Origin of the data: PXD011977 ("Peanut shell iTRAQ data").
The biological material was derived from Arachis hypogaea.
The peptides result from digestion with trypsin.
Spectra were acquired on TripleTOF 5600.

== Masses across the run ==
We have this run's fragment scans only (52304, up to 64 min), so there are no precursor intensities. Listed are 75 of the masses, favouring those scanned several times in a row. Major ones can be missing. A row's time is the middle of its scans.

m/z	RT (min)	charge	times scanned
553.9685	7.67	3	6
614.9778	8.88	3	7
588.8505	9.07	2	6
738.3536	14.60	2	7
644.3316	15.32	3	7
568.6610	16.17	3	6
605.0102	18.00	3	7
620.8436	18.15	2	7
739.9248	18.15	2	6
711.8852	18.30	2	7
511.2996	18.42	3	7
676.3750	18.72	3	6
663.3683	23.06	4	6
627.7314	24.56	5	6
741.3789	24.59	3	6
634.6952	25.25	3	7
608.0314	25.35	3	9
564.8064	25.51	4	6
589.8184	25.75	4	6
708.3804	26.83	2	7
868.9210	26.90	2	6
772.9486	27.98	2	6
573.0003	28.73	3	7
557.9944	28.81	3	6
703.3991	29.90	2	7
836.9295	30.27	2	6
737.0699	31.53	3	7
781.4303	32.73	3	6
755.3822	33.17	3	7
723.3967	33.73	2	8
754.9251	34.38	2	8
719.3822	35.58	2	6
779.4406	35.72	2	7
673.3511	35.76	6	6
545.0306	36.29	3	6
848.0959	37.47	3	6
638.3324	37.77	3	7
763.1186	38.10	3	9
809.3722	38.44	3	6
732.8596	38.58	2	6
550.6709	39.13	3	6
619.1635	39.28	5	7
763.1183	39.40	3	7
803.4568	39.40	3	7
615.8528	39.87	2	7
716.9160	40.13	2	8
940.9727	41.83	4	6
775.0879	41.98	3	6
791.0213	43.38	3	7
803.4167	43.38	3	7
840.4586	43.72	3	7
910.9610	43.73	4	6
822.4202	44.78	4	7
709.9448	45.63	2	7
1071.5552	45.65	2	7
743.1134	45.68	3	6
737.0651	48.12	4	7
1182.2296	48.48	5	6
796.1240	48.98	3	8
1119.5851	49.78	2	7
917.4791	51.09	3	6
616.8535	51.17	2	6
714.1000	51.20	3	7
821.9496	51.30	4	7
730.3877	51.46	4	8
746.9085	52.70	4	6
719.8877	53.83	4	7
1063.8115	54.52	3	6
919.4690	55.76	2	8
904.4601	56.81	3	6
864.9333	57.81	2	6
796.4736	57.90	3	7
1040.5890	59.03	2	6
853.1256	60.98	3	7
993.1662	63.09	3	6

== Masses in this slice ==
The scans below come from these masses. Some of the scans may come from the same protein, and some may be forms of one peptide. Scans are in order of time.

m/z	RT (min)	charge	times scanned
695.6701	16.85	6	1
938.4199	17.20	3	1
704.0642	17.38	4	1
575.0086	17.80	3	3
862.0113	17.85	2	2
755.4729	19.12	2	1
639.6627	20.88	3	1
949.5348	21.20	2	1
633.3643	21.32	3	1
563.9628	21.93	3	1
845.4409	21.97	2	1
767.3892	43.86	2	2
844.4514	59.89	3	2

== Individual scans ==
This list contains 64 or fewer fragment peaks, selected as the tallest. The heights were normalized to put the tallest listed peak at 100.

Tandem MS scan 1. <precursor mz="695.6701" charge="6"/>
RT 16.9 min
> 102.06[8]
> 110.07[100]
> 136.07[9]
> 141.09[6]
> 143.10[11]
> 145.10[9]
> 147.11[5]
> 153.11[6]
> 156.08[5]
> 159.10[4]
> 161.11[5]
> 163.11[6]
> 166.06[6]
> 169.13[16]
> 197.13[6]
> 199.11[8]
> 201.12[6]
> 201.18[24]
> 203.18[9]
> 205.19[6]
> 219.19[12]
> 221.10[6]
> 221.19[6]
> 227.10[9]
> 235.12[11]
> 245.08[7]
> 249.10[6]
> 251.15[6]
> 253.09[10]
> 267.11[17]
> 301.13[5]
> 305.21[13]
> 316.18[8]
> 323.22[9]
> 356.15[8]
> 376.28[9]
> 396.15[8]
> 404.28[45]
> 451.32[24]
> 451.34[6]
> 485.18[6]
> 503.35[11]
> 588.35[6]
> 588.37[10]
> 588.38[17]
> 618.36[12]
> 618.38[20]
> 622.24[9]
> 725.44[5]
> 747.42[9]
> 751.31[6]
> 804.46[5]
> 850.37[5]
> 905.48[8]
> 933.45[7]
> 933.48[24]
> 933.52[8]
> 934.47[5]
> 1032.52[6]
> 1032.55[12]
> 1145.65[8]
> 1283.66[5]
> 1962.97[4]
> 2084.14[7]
Fragment matches: [(102.06, "imm(E)"), (110.07, "imm(H)"), (136.07, "imm(Y)"), (199.11, "int. PE-CO"), (227.10, "int. PE"), (235.12, "int. HP"), (245.08, "int. DE"), (251.15, "int. LH"), (267.11, "int. EH"), (301.13, "int. YH"), (356.15, "int. PEE"), (376.28, "a1"), (396.15, "int. EEH"), (404.28, "b1"), (451.32, "y1"), (503.35, "b2"), (588.38, "y2"), (618.38, "b3"), (725.44, "y3"), (747.42, "b4"), (804.46, "b5"), (933.48, "b6"), (1032.55, "b7"), (1145.65, "b8"), (1962.97, "b15")]
Peptide candidates:
1) (itraq8)-VVDEGEVLHPVPEEEHEVEEYHDAQDEHHK(itraq8) - 90%
From: Uncharacterized protein (Ahy_B08g093649, A0A444Y6K0)

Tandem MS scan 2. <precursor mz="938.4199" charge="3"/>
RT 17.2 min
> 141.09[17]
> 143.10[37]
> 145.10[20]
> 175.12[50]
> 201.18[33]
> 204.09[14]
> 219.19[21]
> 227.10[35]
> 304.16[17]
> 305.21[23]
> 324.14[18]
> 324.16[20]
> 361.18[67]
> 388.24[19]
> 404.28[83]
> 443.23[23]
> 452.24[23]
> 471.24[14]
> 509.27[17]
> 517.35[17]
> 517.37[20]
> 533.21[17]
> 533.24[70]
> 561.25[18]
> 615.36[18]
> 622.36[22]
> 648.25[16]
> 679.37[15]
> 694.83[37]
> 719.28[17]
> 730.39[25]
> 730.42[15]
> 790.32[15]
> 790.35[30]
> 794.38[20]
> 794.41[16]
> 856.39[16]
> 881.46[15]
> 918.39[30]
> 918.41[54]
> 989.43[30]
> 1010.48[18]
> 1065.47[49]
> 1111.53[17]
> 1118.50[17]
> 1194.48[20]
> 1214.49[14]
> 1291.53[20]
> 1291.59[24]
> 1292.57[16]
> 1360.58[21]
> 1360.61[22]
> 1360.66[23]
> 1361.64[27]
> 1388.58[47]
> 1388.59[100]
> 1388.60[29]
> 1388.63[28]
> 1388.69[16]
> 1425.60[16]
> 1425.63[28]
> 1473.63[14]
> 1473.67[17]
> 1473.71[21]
Fragment matches: [(305.21, "cleaved tag"), (361.18, "y3"), (452.24, "b1"), (509.27, "b2"), (533.24, "y5"), (622.36, "b3"), (648.25, "y6"), (679.37, "b4"), (790.35, "y8"), (794.41, "b5"), (918.39, "y10"), (1010.48, "b7"), (1065.47, "y11"), (1111.53, "b8"), (1291.53, "y13"), (1361.64, "b11-CH4SO"), (1388.60, "y14"), (1425.63, "b11")]
Peptide candidates:
1) (itraq8)-M(ox)GLGN(deam)SETQGEPPEFGAAADGDADR - 98%
From: phosphoglucomutase (alpha-D-glucose-1,6-bisphosphate-dependent) (Ahy_A05g022320, A0A444Z2W0)

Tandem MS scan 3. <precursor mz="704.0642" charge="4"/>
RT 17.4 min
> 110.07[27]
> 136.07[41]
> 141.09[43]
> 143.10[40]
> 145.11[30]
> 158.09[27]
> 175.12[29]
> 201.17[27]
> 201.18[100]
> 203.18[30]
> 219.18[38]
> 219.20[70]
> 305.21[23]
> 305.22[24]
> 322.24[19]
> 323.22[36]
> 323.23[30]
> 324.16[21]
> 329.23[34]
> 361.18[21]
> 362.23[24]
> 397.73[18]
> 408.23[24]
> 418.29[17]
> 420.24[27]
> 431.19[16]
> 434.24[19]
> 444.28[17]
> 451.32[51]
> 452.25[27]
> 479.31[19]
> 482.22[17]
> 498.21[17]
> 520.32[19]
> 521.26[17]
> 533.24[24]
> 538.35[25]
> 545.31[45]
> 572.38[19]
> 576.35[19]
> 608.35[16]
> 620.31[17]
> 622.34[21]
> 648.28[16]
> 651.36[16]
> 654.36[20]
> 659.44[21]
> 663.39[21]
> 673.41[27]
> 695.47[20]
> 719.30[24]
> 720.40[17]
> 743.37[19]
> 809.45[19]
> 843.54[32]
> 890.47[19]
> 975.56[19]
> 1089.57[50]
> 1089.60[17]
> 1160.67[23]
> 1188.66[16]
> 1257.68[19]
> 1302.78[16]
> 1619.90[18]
Fragment matches: none made
Peptide candidates: no peptide assigned

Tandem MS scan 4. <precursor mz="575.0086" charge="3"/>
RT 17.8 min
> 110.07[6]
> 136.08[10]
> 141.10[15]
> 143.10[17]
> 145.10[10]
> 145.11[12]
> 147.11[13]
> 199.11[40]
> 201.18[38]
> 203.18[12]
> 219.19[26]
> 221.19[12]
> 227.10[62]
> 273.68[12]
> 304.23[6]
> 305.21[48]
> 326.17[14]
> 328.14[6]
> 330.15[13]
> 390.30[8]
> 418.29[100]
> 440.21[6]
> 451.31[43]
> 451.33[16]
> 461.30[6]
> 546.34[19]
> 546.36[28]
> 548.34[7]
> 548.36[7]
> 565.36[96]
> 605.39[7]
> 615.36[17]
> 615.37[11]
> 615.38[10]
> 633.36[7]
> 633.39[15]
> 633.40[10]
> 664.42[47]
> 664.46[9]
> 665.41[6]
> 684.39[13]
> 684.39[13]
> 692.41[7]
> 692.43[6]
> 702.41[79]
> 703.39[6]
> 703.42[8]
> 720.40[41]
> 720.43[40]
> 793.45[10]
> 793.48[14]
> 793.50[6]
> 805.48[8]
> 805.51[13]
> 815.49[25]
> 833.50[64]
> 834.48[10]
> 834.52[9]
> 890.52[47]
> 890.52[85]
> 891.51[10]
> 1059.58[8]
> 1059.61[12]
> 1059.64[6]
Fragment matches: [(199.11, "int. PE-CO"), (227.10, "int. PE"), (326.17, "int. PEV"), (390.30, "a1"), (418.29, "b1"), (440.21, "int. PEVN"), (451.31, "y1"), (546.36, "b2"), (548.34, "y2-NH3"), (565.36, "y2"), (605.39, "a3"), (615.38, "b3-H2O"), (633.39, "b3"), (664.42, "y3"), (702.41, "b4-H2O"), (703.39, "b4-NH3"), (720.43, "b4"), (793.48, "y4"), (805.51, "a5"), (815.49, "b5-H2O"), (833.50, "b5"), (890.52, "y5"), (1059.61, "b7")]
Peptide candidates:
1) (itraq8)-LQSSLPEVNK(itraq8) - 99%
From: phosphoglucomutase (alpha-D-glucose-1,6-bisphosphate-dependent) (Ahy_A05g022320, A0A444Z2W0)

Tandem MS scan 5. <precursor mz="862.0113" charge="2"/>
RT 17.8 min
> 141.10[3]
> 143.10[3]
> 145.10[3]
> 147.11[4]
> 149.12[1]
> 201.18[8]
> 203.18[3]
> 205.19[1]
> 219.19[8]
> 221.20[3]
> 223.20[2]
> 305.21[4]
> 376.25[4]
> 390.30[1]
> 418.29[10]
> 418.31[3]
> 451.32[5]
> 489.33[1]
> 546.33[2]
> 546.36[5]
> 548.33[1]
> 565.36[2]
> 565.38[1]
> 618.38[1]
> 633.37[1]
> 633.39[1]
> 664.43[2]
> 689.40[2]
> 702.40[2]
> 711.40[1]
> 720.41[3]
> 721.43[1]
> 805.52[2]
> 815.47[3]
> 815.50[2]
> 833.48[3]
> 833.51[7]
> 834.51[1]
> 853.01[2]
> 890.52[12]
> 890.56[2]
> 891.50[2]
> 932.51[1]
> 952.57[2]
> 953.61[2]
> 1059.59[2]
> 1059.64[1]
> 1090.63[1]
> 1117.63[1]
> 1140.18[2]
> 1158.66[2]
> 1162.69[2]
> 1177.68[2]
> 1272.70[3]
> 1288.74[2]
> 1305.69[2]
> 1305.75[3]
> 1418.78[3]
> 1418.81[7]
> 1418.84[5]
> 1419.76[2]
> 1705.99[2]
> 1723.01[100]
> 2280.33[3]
The same neutral mass as scan 4, at another charge and at about the same time. Recurring here: that scan's b3, b4, b5, b7, y1, y2, y3 and y5.
Fragment matches: [(390.30, "a1"), (418.29, "b1"), (451.32, "y1"), (546.36, "b2"), (548.33, "y2-NH3"), (565.36, "y2"), (633.39, "b3"), (664.43, "y3"), (702.40, "b4-H2O"), (720.41, "b4"), (815.50, "b5-H2O"), (833.51, "b5"), (853.01, "p-H2O²⁺"), (890.52, "y5"), (1059.59, "b7"), (1090.63, "y7"), (1158.66, "b8"), (1177.68, "y8"), (1272.70, "b9"), (1305.75, "y9")]
Peptide candidates:
1) (itraq8)-LQSSLPEVNK(itraq8) - 99%
From: phosphoglucomutase (alpha-D-glucose-1,6-bisphosphate-dependent) (Ahy_A05g022320, A0A444Z2W0)

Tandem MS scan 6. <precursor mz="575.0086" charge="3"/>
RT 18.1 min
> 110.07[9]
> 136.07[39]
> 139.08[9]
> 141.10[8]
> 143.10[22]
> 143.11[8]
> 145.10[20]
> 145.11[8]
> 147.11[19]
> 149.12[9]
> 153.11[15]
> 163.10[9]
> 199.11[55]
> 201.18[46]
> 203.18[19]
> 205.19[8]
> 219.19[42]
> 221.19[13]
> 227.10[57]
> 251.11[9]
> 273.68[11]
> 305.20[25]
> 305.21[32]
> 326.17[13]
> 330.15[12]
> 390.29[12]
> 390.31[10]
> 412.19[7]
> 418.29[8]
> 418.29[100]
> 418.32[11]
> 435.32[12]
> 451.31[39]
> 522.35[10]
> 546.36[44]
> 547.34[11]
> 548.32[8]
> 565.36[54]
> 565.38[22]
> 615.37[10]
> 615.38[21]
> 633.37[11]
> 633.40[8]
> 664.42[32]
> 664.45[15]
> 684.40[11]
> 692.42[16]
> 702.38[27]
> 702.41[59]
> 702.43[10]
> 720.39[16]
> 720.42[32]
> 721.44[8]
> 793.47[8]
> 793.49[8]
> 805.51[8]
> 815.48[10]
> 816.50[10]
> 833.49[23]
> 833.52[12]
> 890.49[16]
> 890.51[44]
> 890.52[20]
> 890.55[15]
The same precursor as scan 4 and at about the same time. Shared peaks include that scan's b1, b2, b5, y1, y2, y3, y4 and y5.
Fragment matches: [(305.21, "cleaved tag"), (326.17, "int. PEV"), (418.29, "b1"), (451.31, "y1"), (546.36, "b2"), (547.34, "y2-H2O"), (565.36, "y2"), (615.37, "b3-H2O"), (664.42, "y3"), (793.47, "y4"), (833.49, "b5"), (890.52, "y5")]
Peptide candidates:
1) (itraq8)-LQSSLPEVNK(itraq8) - 99%
From: phosphoglucomutase (alpha-D-glucose-1,6-bisphosphate-dependent) (Ahy_A05g022320, A0A444Z2W0)

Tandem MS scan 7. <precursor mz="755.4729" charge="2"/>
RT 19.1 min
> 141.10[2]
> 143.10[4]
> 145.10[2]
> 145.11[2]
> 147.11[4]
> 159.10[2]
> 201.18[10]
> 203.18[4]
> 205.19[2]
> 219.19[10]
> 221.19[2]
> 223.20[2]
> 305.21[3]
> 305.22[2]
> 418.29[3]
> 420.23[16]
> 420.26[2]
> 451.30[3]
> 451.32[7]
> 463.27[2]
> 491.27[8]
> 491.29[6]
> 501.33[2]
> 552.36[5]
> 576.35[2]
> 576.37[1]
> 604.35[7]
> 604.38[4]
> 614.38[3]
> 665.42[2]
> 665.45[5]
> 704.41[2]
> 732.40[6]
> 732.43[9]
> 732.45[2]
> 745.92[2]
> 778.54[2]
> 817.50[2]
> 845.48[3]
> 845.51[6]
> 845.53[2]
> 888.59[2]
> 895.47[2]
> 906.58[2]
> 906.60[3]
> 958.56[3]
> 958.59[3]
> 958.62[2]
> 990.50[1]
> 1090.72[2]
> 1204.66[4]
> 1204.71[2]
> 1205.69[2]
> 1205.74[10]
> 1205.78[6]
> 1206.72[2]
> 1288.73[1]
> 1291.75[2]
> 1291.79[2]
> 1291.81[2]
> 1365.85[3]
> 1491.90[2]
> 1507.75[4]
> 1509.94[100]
Fragment matches: [(420.23, "b1"), (451.32, "y1"), (491.29, "b2"), (501.33, "y6-H2O²⁺"), (552.36, "y2"), (576.37, "a3"), (665.45, "y3"), (732.43, "b4"), (778.54, "y4"), (845.51, "b5"), (888.59, "y5-H2O"), (906.60, "y5"), (958.59, "b6"), (1090.72, "y7")]
Peptide candidates:
1) (itraq8)-DAIQIITK(itraq8) - 95%
From: phosphoglucomutase (alpha-D-glucose-1,6-bisphosphate-dependent) (Ahy_A05g022320, A0A444Z2W0)

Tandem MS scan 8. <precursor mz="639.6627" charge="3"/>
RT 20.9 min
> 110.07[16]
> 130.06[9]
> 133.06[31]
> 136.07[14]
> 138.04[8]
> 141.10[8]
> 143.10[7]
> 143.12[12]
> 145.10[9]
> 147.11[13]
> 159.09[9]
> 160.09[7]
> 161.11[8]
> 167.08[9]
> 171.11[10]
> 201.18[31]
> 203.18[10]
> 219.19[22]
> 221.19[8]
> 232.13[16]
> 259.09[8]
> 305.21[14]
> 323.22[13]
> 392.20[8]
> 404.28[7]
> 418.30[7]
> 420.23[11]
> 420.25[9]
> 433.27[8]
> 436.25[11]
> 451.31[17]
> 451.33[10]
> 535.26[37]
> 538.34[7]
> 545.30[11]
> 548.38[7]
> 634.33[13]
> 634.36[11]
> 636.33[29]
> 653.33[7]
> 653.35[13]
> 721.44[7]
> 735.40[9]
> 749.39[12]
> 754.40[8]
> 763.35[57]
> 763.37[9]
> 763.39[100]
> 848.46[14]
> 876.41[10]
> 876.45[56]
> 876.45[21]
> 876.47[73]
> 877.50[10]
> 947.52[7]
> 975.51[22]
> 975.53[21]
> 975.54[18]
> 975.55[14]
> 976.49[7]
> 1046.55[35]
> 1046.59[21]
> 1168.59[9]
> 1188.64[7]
Fragment matches: [(110.07, "imm(H)"), (305.21, "cleaved tag"), (392.20, "y3-NH3"), (436.25, "b1"), (636.33, "b3"), (653.35, "y5"), (754.40, "y6"), (1168.59, "y10")]
Peptide candidates:
1) (itraq8)-MAEIPSTETPFPHR - 90%
From: FAD-binding PCMH-type domain-containing protein (Ahy_Scaffold6g107927, A0A444WNX9)

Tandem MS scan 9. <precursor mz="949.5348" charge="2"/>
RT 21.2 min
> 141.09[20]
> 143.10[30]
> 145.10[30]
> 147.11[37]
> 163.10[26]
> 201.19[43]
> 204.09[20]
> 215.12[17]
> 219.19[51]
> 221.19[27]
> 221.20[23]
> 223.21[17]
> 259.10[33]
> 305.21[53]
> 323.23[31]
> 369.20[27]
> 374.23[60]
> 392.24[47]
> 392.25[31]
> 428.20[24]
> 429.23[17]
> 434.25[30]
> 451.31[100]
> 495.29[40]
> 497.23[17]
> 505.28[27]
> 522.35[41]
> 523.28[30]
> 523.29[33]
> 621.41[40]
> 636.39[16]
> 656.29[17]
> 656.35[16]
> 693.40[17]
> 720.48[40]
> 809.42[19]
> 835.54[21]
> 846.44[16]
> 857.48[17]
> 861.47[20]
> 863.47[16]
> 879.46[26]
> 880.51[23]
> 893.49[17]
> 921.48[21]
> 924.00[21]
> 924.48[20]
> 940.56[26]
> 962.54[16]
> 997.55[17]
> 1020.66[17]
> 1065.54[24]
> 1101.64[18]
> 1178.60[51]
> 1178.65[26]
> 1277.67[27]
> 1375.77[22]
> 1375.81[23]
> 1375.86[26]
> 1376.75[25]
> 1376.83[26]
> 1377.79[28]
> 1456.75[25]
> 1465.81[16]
Fragment matches: [(392.24, "b1"), (451.31, "y1"), (495.29, "a2"), (505.28, "b2-H2O"), (522.35, "y2"), (523.29, "b2"), (621.41, "y3"), (720.48, "y4"), (835.54, "y5"), (879.46, "b6"), (940.56, "p-H2O²⁺"), (1178.60, "b9"), (1277.67, "b10"), (1375.81, "y11"), (1376.75, "b11")]
Peptide candidates:
1) (itraq8)-SMPTSAALDVVAK(itraq8) - 90%
From: phosphoglucomutase (alpha-D-glucose-1,6-bisphosphate-dependent) (Ahy_A05g022320, A0A444Z2W0)

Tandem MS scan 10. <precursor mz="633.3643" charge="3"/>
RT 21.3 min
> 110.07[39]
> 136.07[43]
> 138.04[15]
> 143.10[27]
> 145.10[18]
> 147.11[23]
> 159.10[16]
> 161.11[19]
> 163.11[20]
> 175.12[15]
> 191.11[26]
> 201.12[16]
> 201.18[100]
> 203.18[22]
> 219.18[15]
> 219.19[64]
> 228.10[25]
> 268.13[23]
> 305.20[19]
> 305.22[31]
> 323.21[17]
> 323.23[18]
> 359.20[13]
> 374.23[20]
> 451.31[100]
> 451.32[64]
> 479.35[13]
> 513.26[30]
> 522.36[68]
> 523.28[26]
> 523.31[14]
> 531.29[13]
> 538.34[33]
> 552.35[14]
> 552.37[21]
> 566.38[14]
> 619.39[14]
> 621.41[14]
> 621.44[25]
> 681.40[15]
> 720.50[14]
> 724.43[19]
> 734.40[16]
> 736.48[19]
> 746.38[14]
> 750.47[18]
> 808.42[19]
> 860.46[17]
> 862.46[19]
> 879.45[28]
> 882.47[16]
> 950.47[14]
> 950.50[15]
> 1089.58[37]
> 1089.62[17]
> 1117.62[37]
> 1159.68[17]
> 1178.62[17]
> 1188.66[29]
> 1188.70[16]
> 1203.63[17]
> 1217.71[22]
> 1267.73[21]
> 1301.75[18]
The same neutral mass as scan 9, at another charge and at about the same time. Shared peaks include that scan's b6, b9, y1, y2 and y4.
Fragment matches: [(305.22, "cleaved tag"), (451.32, "y1"), (522.36, "y2"), (621.44, "y3"), (720.50, "y4"), (808.42, "b5"), (879.45, "b6"), (950.50, "b7"), (1178.62, "b9")]
Peptide candidates:
1) (itraq8)-SMPTSAALDVVAK(itraq8) - 99%
From: phosphoglucomutase (alpha-D-glucose-1,6-bisphosphate-dependent) (Ahy_A05g022320, A0A444Z2W0)

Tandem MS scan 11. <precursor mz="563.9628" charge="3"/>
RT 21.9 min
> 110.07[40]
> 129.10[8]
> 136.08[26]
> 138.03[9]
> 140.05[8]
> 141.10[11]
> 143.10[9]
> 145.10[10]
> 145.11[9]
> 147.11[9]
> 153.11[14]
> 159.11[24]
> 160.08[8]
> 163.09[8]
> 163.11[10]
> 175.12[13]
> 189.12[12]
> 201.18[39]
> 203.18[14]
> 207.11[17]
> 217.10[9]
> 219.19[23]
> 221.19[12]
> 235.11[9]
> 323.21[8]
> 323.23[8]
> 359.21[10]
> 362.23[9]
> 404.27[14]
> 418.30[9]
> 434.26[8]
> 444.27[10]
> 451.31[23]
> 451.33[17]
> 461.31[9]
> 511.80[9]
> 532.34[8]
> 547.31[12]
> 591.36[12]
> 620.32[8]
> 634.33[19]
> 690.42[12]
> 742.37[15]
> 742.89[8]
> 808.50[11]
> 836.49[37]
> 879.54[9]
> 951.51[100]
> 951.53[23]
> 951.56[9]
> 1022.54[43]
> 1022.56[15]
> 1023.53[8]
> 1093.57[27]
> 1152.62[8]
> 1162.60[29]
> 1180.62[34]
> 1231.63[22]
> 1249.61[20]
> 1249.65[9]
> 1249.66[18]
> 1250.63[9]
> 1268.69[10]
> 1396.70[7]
Fragment matches: [(189.12, "y2"), (461.31, "b1"), (547.31, "b7²⁺"), (591.36, "b2-NH3"), (634.33, "b9²⁺"), (690.42, "b3-NH3"), (742.37, "b11-H2O²⁺"), (808.50, "a4"), (836.49, "b4"), (951.51, "b5"), (1022.56, "b6"), (1093.57, "b7"), (1152.62, "a8"), (1162.60, "b8-H2O"), (1180.62, "b8"), (1249.65, "b9-H2O"), (1250.63, "b9-NH3"), (1396.70, "b10-H2O")]
Peptide candidates:
1) (itraq8)-RFVEN(deam)AASSFSVA - 99%
From: 23 kDa subunit of oxygen evolving system of photosystem II (Ahy_A07g031437, A0A445C3W5)

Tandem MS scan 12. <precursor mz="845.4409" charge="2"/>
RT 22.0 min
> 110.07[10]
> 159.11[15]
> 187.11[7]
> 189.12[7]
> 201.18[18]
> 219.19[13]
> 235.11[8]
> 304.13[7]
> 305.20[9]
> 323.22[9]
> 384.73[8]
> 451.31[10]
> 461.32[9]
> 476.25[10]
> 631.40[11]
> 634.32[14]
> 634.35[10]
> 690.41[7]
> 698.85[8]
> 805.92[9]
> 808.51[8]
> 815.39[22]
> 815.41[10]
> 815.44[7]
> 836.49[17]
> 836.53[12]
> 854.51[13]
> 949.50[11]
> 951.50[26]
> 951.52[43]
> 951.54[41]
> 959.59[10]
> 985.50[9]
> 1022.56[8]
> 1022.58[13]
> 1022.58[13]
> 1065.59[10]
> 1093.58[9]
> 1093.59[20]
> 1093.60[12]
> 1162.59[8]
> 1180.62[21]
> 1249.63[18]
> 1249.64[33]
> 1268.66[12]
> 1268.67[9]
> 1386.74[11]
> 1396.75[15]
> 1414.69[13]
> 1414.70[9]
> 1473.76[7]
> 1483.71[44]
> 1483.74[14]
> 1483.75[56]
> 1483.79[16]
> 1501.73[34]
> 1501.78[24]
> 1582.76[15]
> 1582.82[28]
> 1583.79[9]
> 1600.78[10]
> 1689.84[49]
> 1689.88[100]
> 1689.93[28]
The same neutral mass as scan 11, at another charge and at about the same time. Recurring here: scan 11's b1, b4, b5, b6, b7, b8 and y2.
Fragment matches: [(189.12, "y2"), (461.32, "b1"), (698.85, "b10-H2O²⁺"), (836.49, "b4"), (951.52, "b5"), (1022.56, "b6"), (1065.59, "a7"), (1093.59, "b7"), (1180.62, "b8"), (1249.64, "b9-H2O"), (1414.70, "b10"), (1473.76, "a11"), (1483.75, "b11-H2O"), (1501.78, "b11"), (1582.82, "b12-H2O"), (1583.79, "b12-NH3"), (1689.88, "p")]
Peptide candidates:
1) (itraq8)-RFVEN(deam)AASSFSVA - 99%
From: 23 kDa subunit of oxygen evolving system of photosystem II (Ahy_A07g031437, A0A445C3W5)

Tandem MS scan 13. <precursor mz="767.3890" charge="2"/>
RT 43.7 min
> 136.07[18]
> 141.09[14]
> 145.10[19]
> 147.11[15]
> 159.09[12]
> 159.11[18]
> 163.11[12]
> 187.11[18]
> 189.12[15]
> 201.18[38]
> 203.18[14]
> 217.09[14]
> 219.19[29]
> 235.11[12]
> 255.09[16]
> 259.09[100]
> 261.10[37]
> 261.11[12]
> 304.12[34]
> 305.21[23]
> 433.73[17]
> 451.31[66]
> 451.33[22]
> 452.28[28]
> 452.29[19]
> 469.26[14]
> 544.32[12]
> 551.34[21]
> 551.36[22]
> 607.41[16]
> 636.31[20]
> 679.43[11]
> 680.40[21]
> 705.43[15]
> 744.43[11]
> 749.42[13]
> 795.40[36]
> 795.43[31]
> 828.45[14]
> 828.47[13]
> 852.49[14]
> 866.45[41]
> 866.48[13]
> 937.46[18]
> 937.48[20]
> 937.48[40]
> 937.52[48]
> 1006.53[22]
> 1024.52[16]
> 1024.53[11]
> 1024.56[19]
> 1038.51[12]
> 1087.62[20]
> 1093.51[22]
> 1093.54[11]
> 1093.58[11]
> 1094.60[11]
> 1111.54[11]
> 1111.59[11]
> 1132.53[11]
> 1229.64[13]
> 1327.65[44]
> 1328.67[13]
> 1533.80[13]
Relative to scan 11, the neutral mass is about 156.10 Da lighter. Recurring here: that scan's y2. Shifted by that mass: scan 11's b4 to 680.40 (b3 here), b5 to 795.43 (b4 here), b6 to 866.45 (b5 here), b7 to 937.48 (b6 here), b8 to 1024.53 (b7 here).
Fragment matches: [(189.12, "y2"), (452.28, "b1"), (551.36, "b2"), (680.40, "b3"), (795.43, "b4"), (866.45, "b5"), (937.48, "b6"), (1006.53, "b7-H2O"), (1024.53, "b7"), (1093.54, "b8-H2O"), (1111.54, "b8"), (1327.65, "b10-H2O")]
Peptide candidates:
1) (itraq8)-FVEN(deam)AASSFSVA - 99%
From: 23 kDa subunit of oxygen evolving system of photosystem II (Ahy_A07g031437, A0A445C3W5)

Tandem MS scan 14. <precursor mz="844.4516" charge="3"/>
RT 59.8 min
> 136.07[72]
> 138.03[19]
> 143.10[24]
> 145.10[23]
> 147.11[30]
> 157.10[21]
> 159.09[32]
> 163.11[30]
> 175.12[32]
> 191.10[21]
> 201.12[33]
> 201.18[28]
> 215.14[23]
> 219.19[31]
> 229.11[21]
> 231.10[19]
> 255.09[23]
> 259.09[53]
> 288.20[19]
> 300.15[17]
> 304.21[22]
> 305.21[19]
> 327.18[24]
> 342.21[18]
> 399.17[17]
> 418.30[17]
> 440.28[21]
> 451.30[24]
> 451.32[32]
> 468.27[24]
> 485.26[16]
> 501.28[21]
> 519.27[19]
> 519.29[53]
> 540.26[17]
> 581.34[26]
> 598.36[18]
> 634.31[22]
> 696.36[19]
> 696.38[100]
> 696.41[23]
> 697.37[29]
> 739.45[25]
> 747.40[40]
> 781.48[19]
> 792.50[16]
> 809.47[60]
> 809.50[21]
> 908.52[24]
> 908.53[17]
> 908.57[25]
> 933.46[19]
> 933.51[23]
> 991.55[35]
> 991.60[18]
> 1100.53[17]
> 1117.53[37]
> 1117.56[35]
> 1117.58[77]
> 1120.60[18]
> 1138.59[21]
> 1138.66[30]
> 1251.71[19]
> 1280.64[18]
Fragment matches: [(136.07, "imm(Y)"), (288.20, "y2"), (305.21, "cleaved tag"), (440.28, "a1"), (468.27, "b1"), (501.28, "y5-H2O"), (519.29, "y5"), (634.31, "y6"), (696.38, "b3"), (697.37, "y12²⁺"), (747.40, "y7"), (781.48, "a4"), (809.47, "b4"), (908.53, "b5"), (933.46, "y8"), (1100.53, "y10-NH3"), (1117.56, "y10"), (1120.60, "b7-H2O"), (1251.71, "b8"), (1280.64, "y11")]
Peptide candidates:
1) (itraq8)-YIDIVTELYPSWLDGSSLR - 99%
From: ACB domain-containing protein (Ahy_A08g037989, A0A445BSA3)

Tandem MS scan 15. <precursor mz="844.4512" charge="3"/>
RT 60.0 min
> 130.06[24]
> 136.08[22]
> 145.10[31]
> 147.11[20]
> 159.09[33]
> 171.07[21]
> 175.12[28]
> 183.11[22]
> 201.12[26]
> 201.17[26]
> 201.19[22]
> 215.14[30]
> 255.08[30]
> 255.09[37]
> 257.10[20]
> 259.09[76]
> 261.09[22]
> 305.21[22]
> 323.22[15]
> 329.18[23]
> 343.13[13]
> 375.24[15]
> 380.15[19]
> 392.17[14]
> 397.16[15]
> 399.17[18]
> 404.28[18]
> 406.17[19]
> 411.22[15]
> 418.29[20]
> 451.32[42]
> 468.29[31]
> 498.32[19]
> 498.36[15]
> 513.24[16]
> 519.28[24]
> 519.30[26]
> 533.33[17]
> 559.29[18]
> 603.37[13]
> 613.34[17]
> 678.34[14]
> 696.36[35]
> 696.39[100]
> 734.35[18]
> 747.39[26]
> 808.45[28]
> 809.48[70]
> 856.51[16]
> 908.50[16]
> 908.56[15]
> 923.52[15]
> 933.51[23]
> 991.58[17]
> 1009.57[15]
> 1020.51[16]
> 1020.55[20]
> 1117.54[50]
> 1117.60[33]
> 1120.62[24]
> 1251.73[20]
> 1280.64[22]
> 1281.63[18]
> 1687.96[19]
The same precursor as scan 14 and at about the same time. The peaks in common include scan 14's b3, b4, b8, y5, y7 and y11.
Fragment matches: [(175.12, "y1"), (375.24, "y3"), (519.28, "y5"), (559.29, "y10²⁺"), (696.39, "b3"), (747.39, "y7"), (809.48, "b4"), (908.56, "b5"), (991.58, "b6-H2O"), (1009.57, "b6"), (1020.51, "y9"), (1120.62, "b7-H2O"), (1251.73, "b8"), (1280.64, "y11")]
Peptide candidates:
1) (itraq8)-YIDIVTELYPSWLDGSSLR - 99%
From: ACB domain-containing protein (Ahy_A08g037989, A0A445BSA3)

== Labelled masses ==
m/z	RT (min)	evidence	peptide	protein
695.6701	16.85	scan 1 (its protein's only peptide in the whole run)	(itraq8)-VVDEGEVLHPVPEEEHEVEEYHDAQDEHHK(itraq8)	Uncharacterized protein (A0A444Y6K0) (rests on one peptide)
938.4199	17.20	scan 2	(itraq8)-M(ox)GLGN(deam)SETQGEPPEFGAAADGDADR	phosphoglucomutase (alpha-D-glucose-1,6-bisphosphate-dependent) (A0A444Z2W0)
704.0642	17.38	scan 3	unknown	-
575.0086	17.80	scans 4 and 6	(itraq8)-LQSSLPEVNK(itraq8)	phosphoglucomutase (alpha-D-glucose-1,6-bisphosphate-dependent) (A0A444Z2W0)
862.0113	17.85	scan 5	(itraq8)-LQSSLPEVNK(itraq8)	phosphoglucomutase (alpha-D-glucose-1,6-bisphosphate-dependent) (A0A444Z2W0)
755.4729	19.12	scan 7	(itraq8)-DAIQIITK(itraq8)	phosphoglucomutase (alpha-D-glucose-1,6-bisphosphate-dependent) (A0A444Z2W0)
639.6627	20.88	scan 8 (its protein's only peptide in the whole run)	(itraq8)-MAEIPSTETPFPHR	FAD-binding PCMH-type domain-containing protein (A0A444WNX9) (rests on one peptide)
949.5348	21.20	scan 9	(itraq8)-SMPTSAALDVVAK(itraq8)	phosphoglucomutase (alpha-D-glucose-1,6-bisphosphate-dependent) (A0A444Z2W0)
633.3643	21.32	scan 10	(itraq8)-SMPTSAALDVVAK(itraq8)	phosphoglucomutase (alpha-D-glucose-1,6-bisphosphate-dependent) (A0A444Z2W0)
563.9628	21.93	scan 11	(itraq8)-RFVEN(deam)AASSFSVA	23 kDa subunit of oxygen evolving system of photosystem II (A0A445C3W5)
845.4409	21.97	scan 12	(itraq8)-RFVEN(deam)AASSFSVA	23 kDa subunit of oxygen evolving system of photosystem II (A0A445C3W5)
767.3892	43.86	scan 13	(itraq8)-FVEN(deam)AASSFSVA	23 kDa subunit of oxygen evolving system of photosystem II (A0A445C3W5)
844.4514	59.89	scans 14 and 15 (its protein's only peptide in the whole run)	(itraq8)-YIDIVTELYPSWLDGSSLR	ACB domain-containing protein (A0A445BSA3) (rests on one peptide)

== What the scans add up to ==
- Scans 2, 4, 5, 6, 7, 9 and 10: 4 peptides of phosphoglucomutase (alpha-D-glucose-1,6-bisphosphate-dependent) (Ahy_A05g022320, A0A444Z2W0). These scans cover residues 70-77, 281-305, 345-357 and 467-476 of its 582 residues.
- Scans 11, 12 and 13: 2 peptides of 23 kDa subunit of oxygen evolving system of photosystem II (Ahy_A07g031437, A0A445C3W5). These scans cover residues 247-259 of its 259 residues.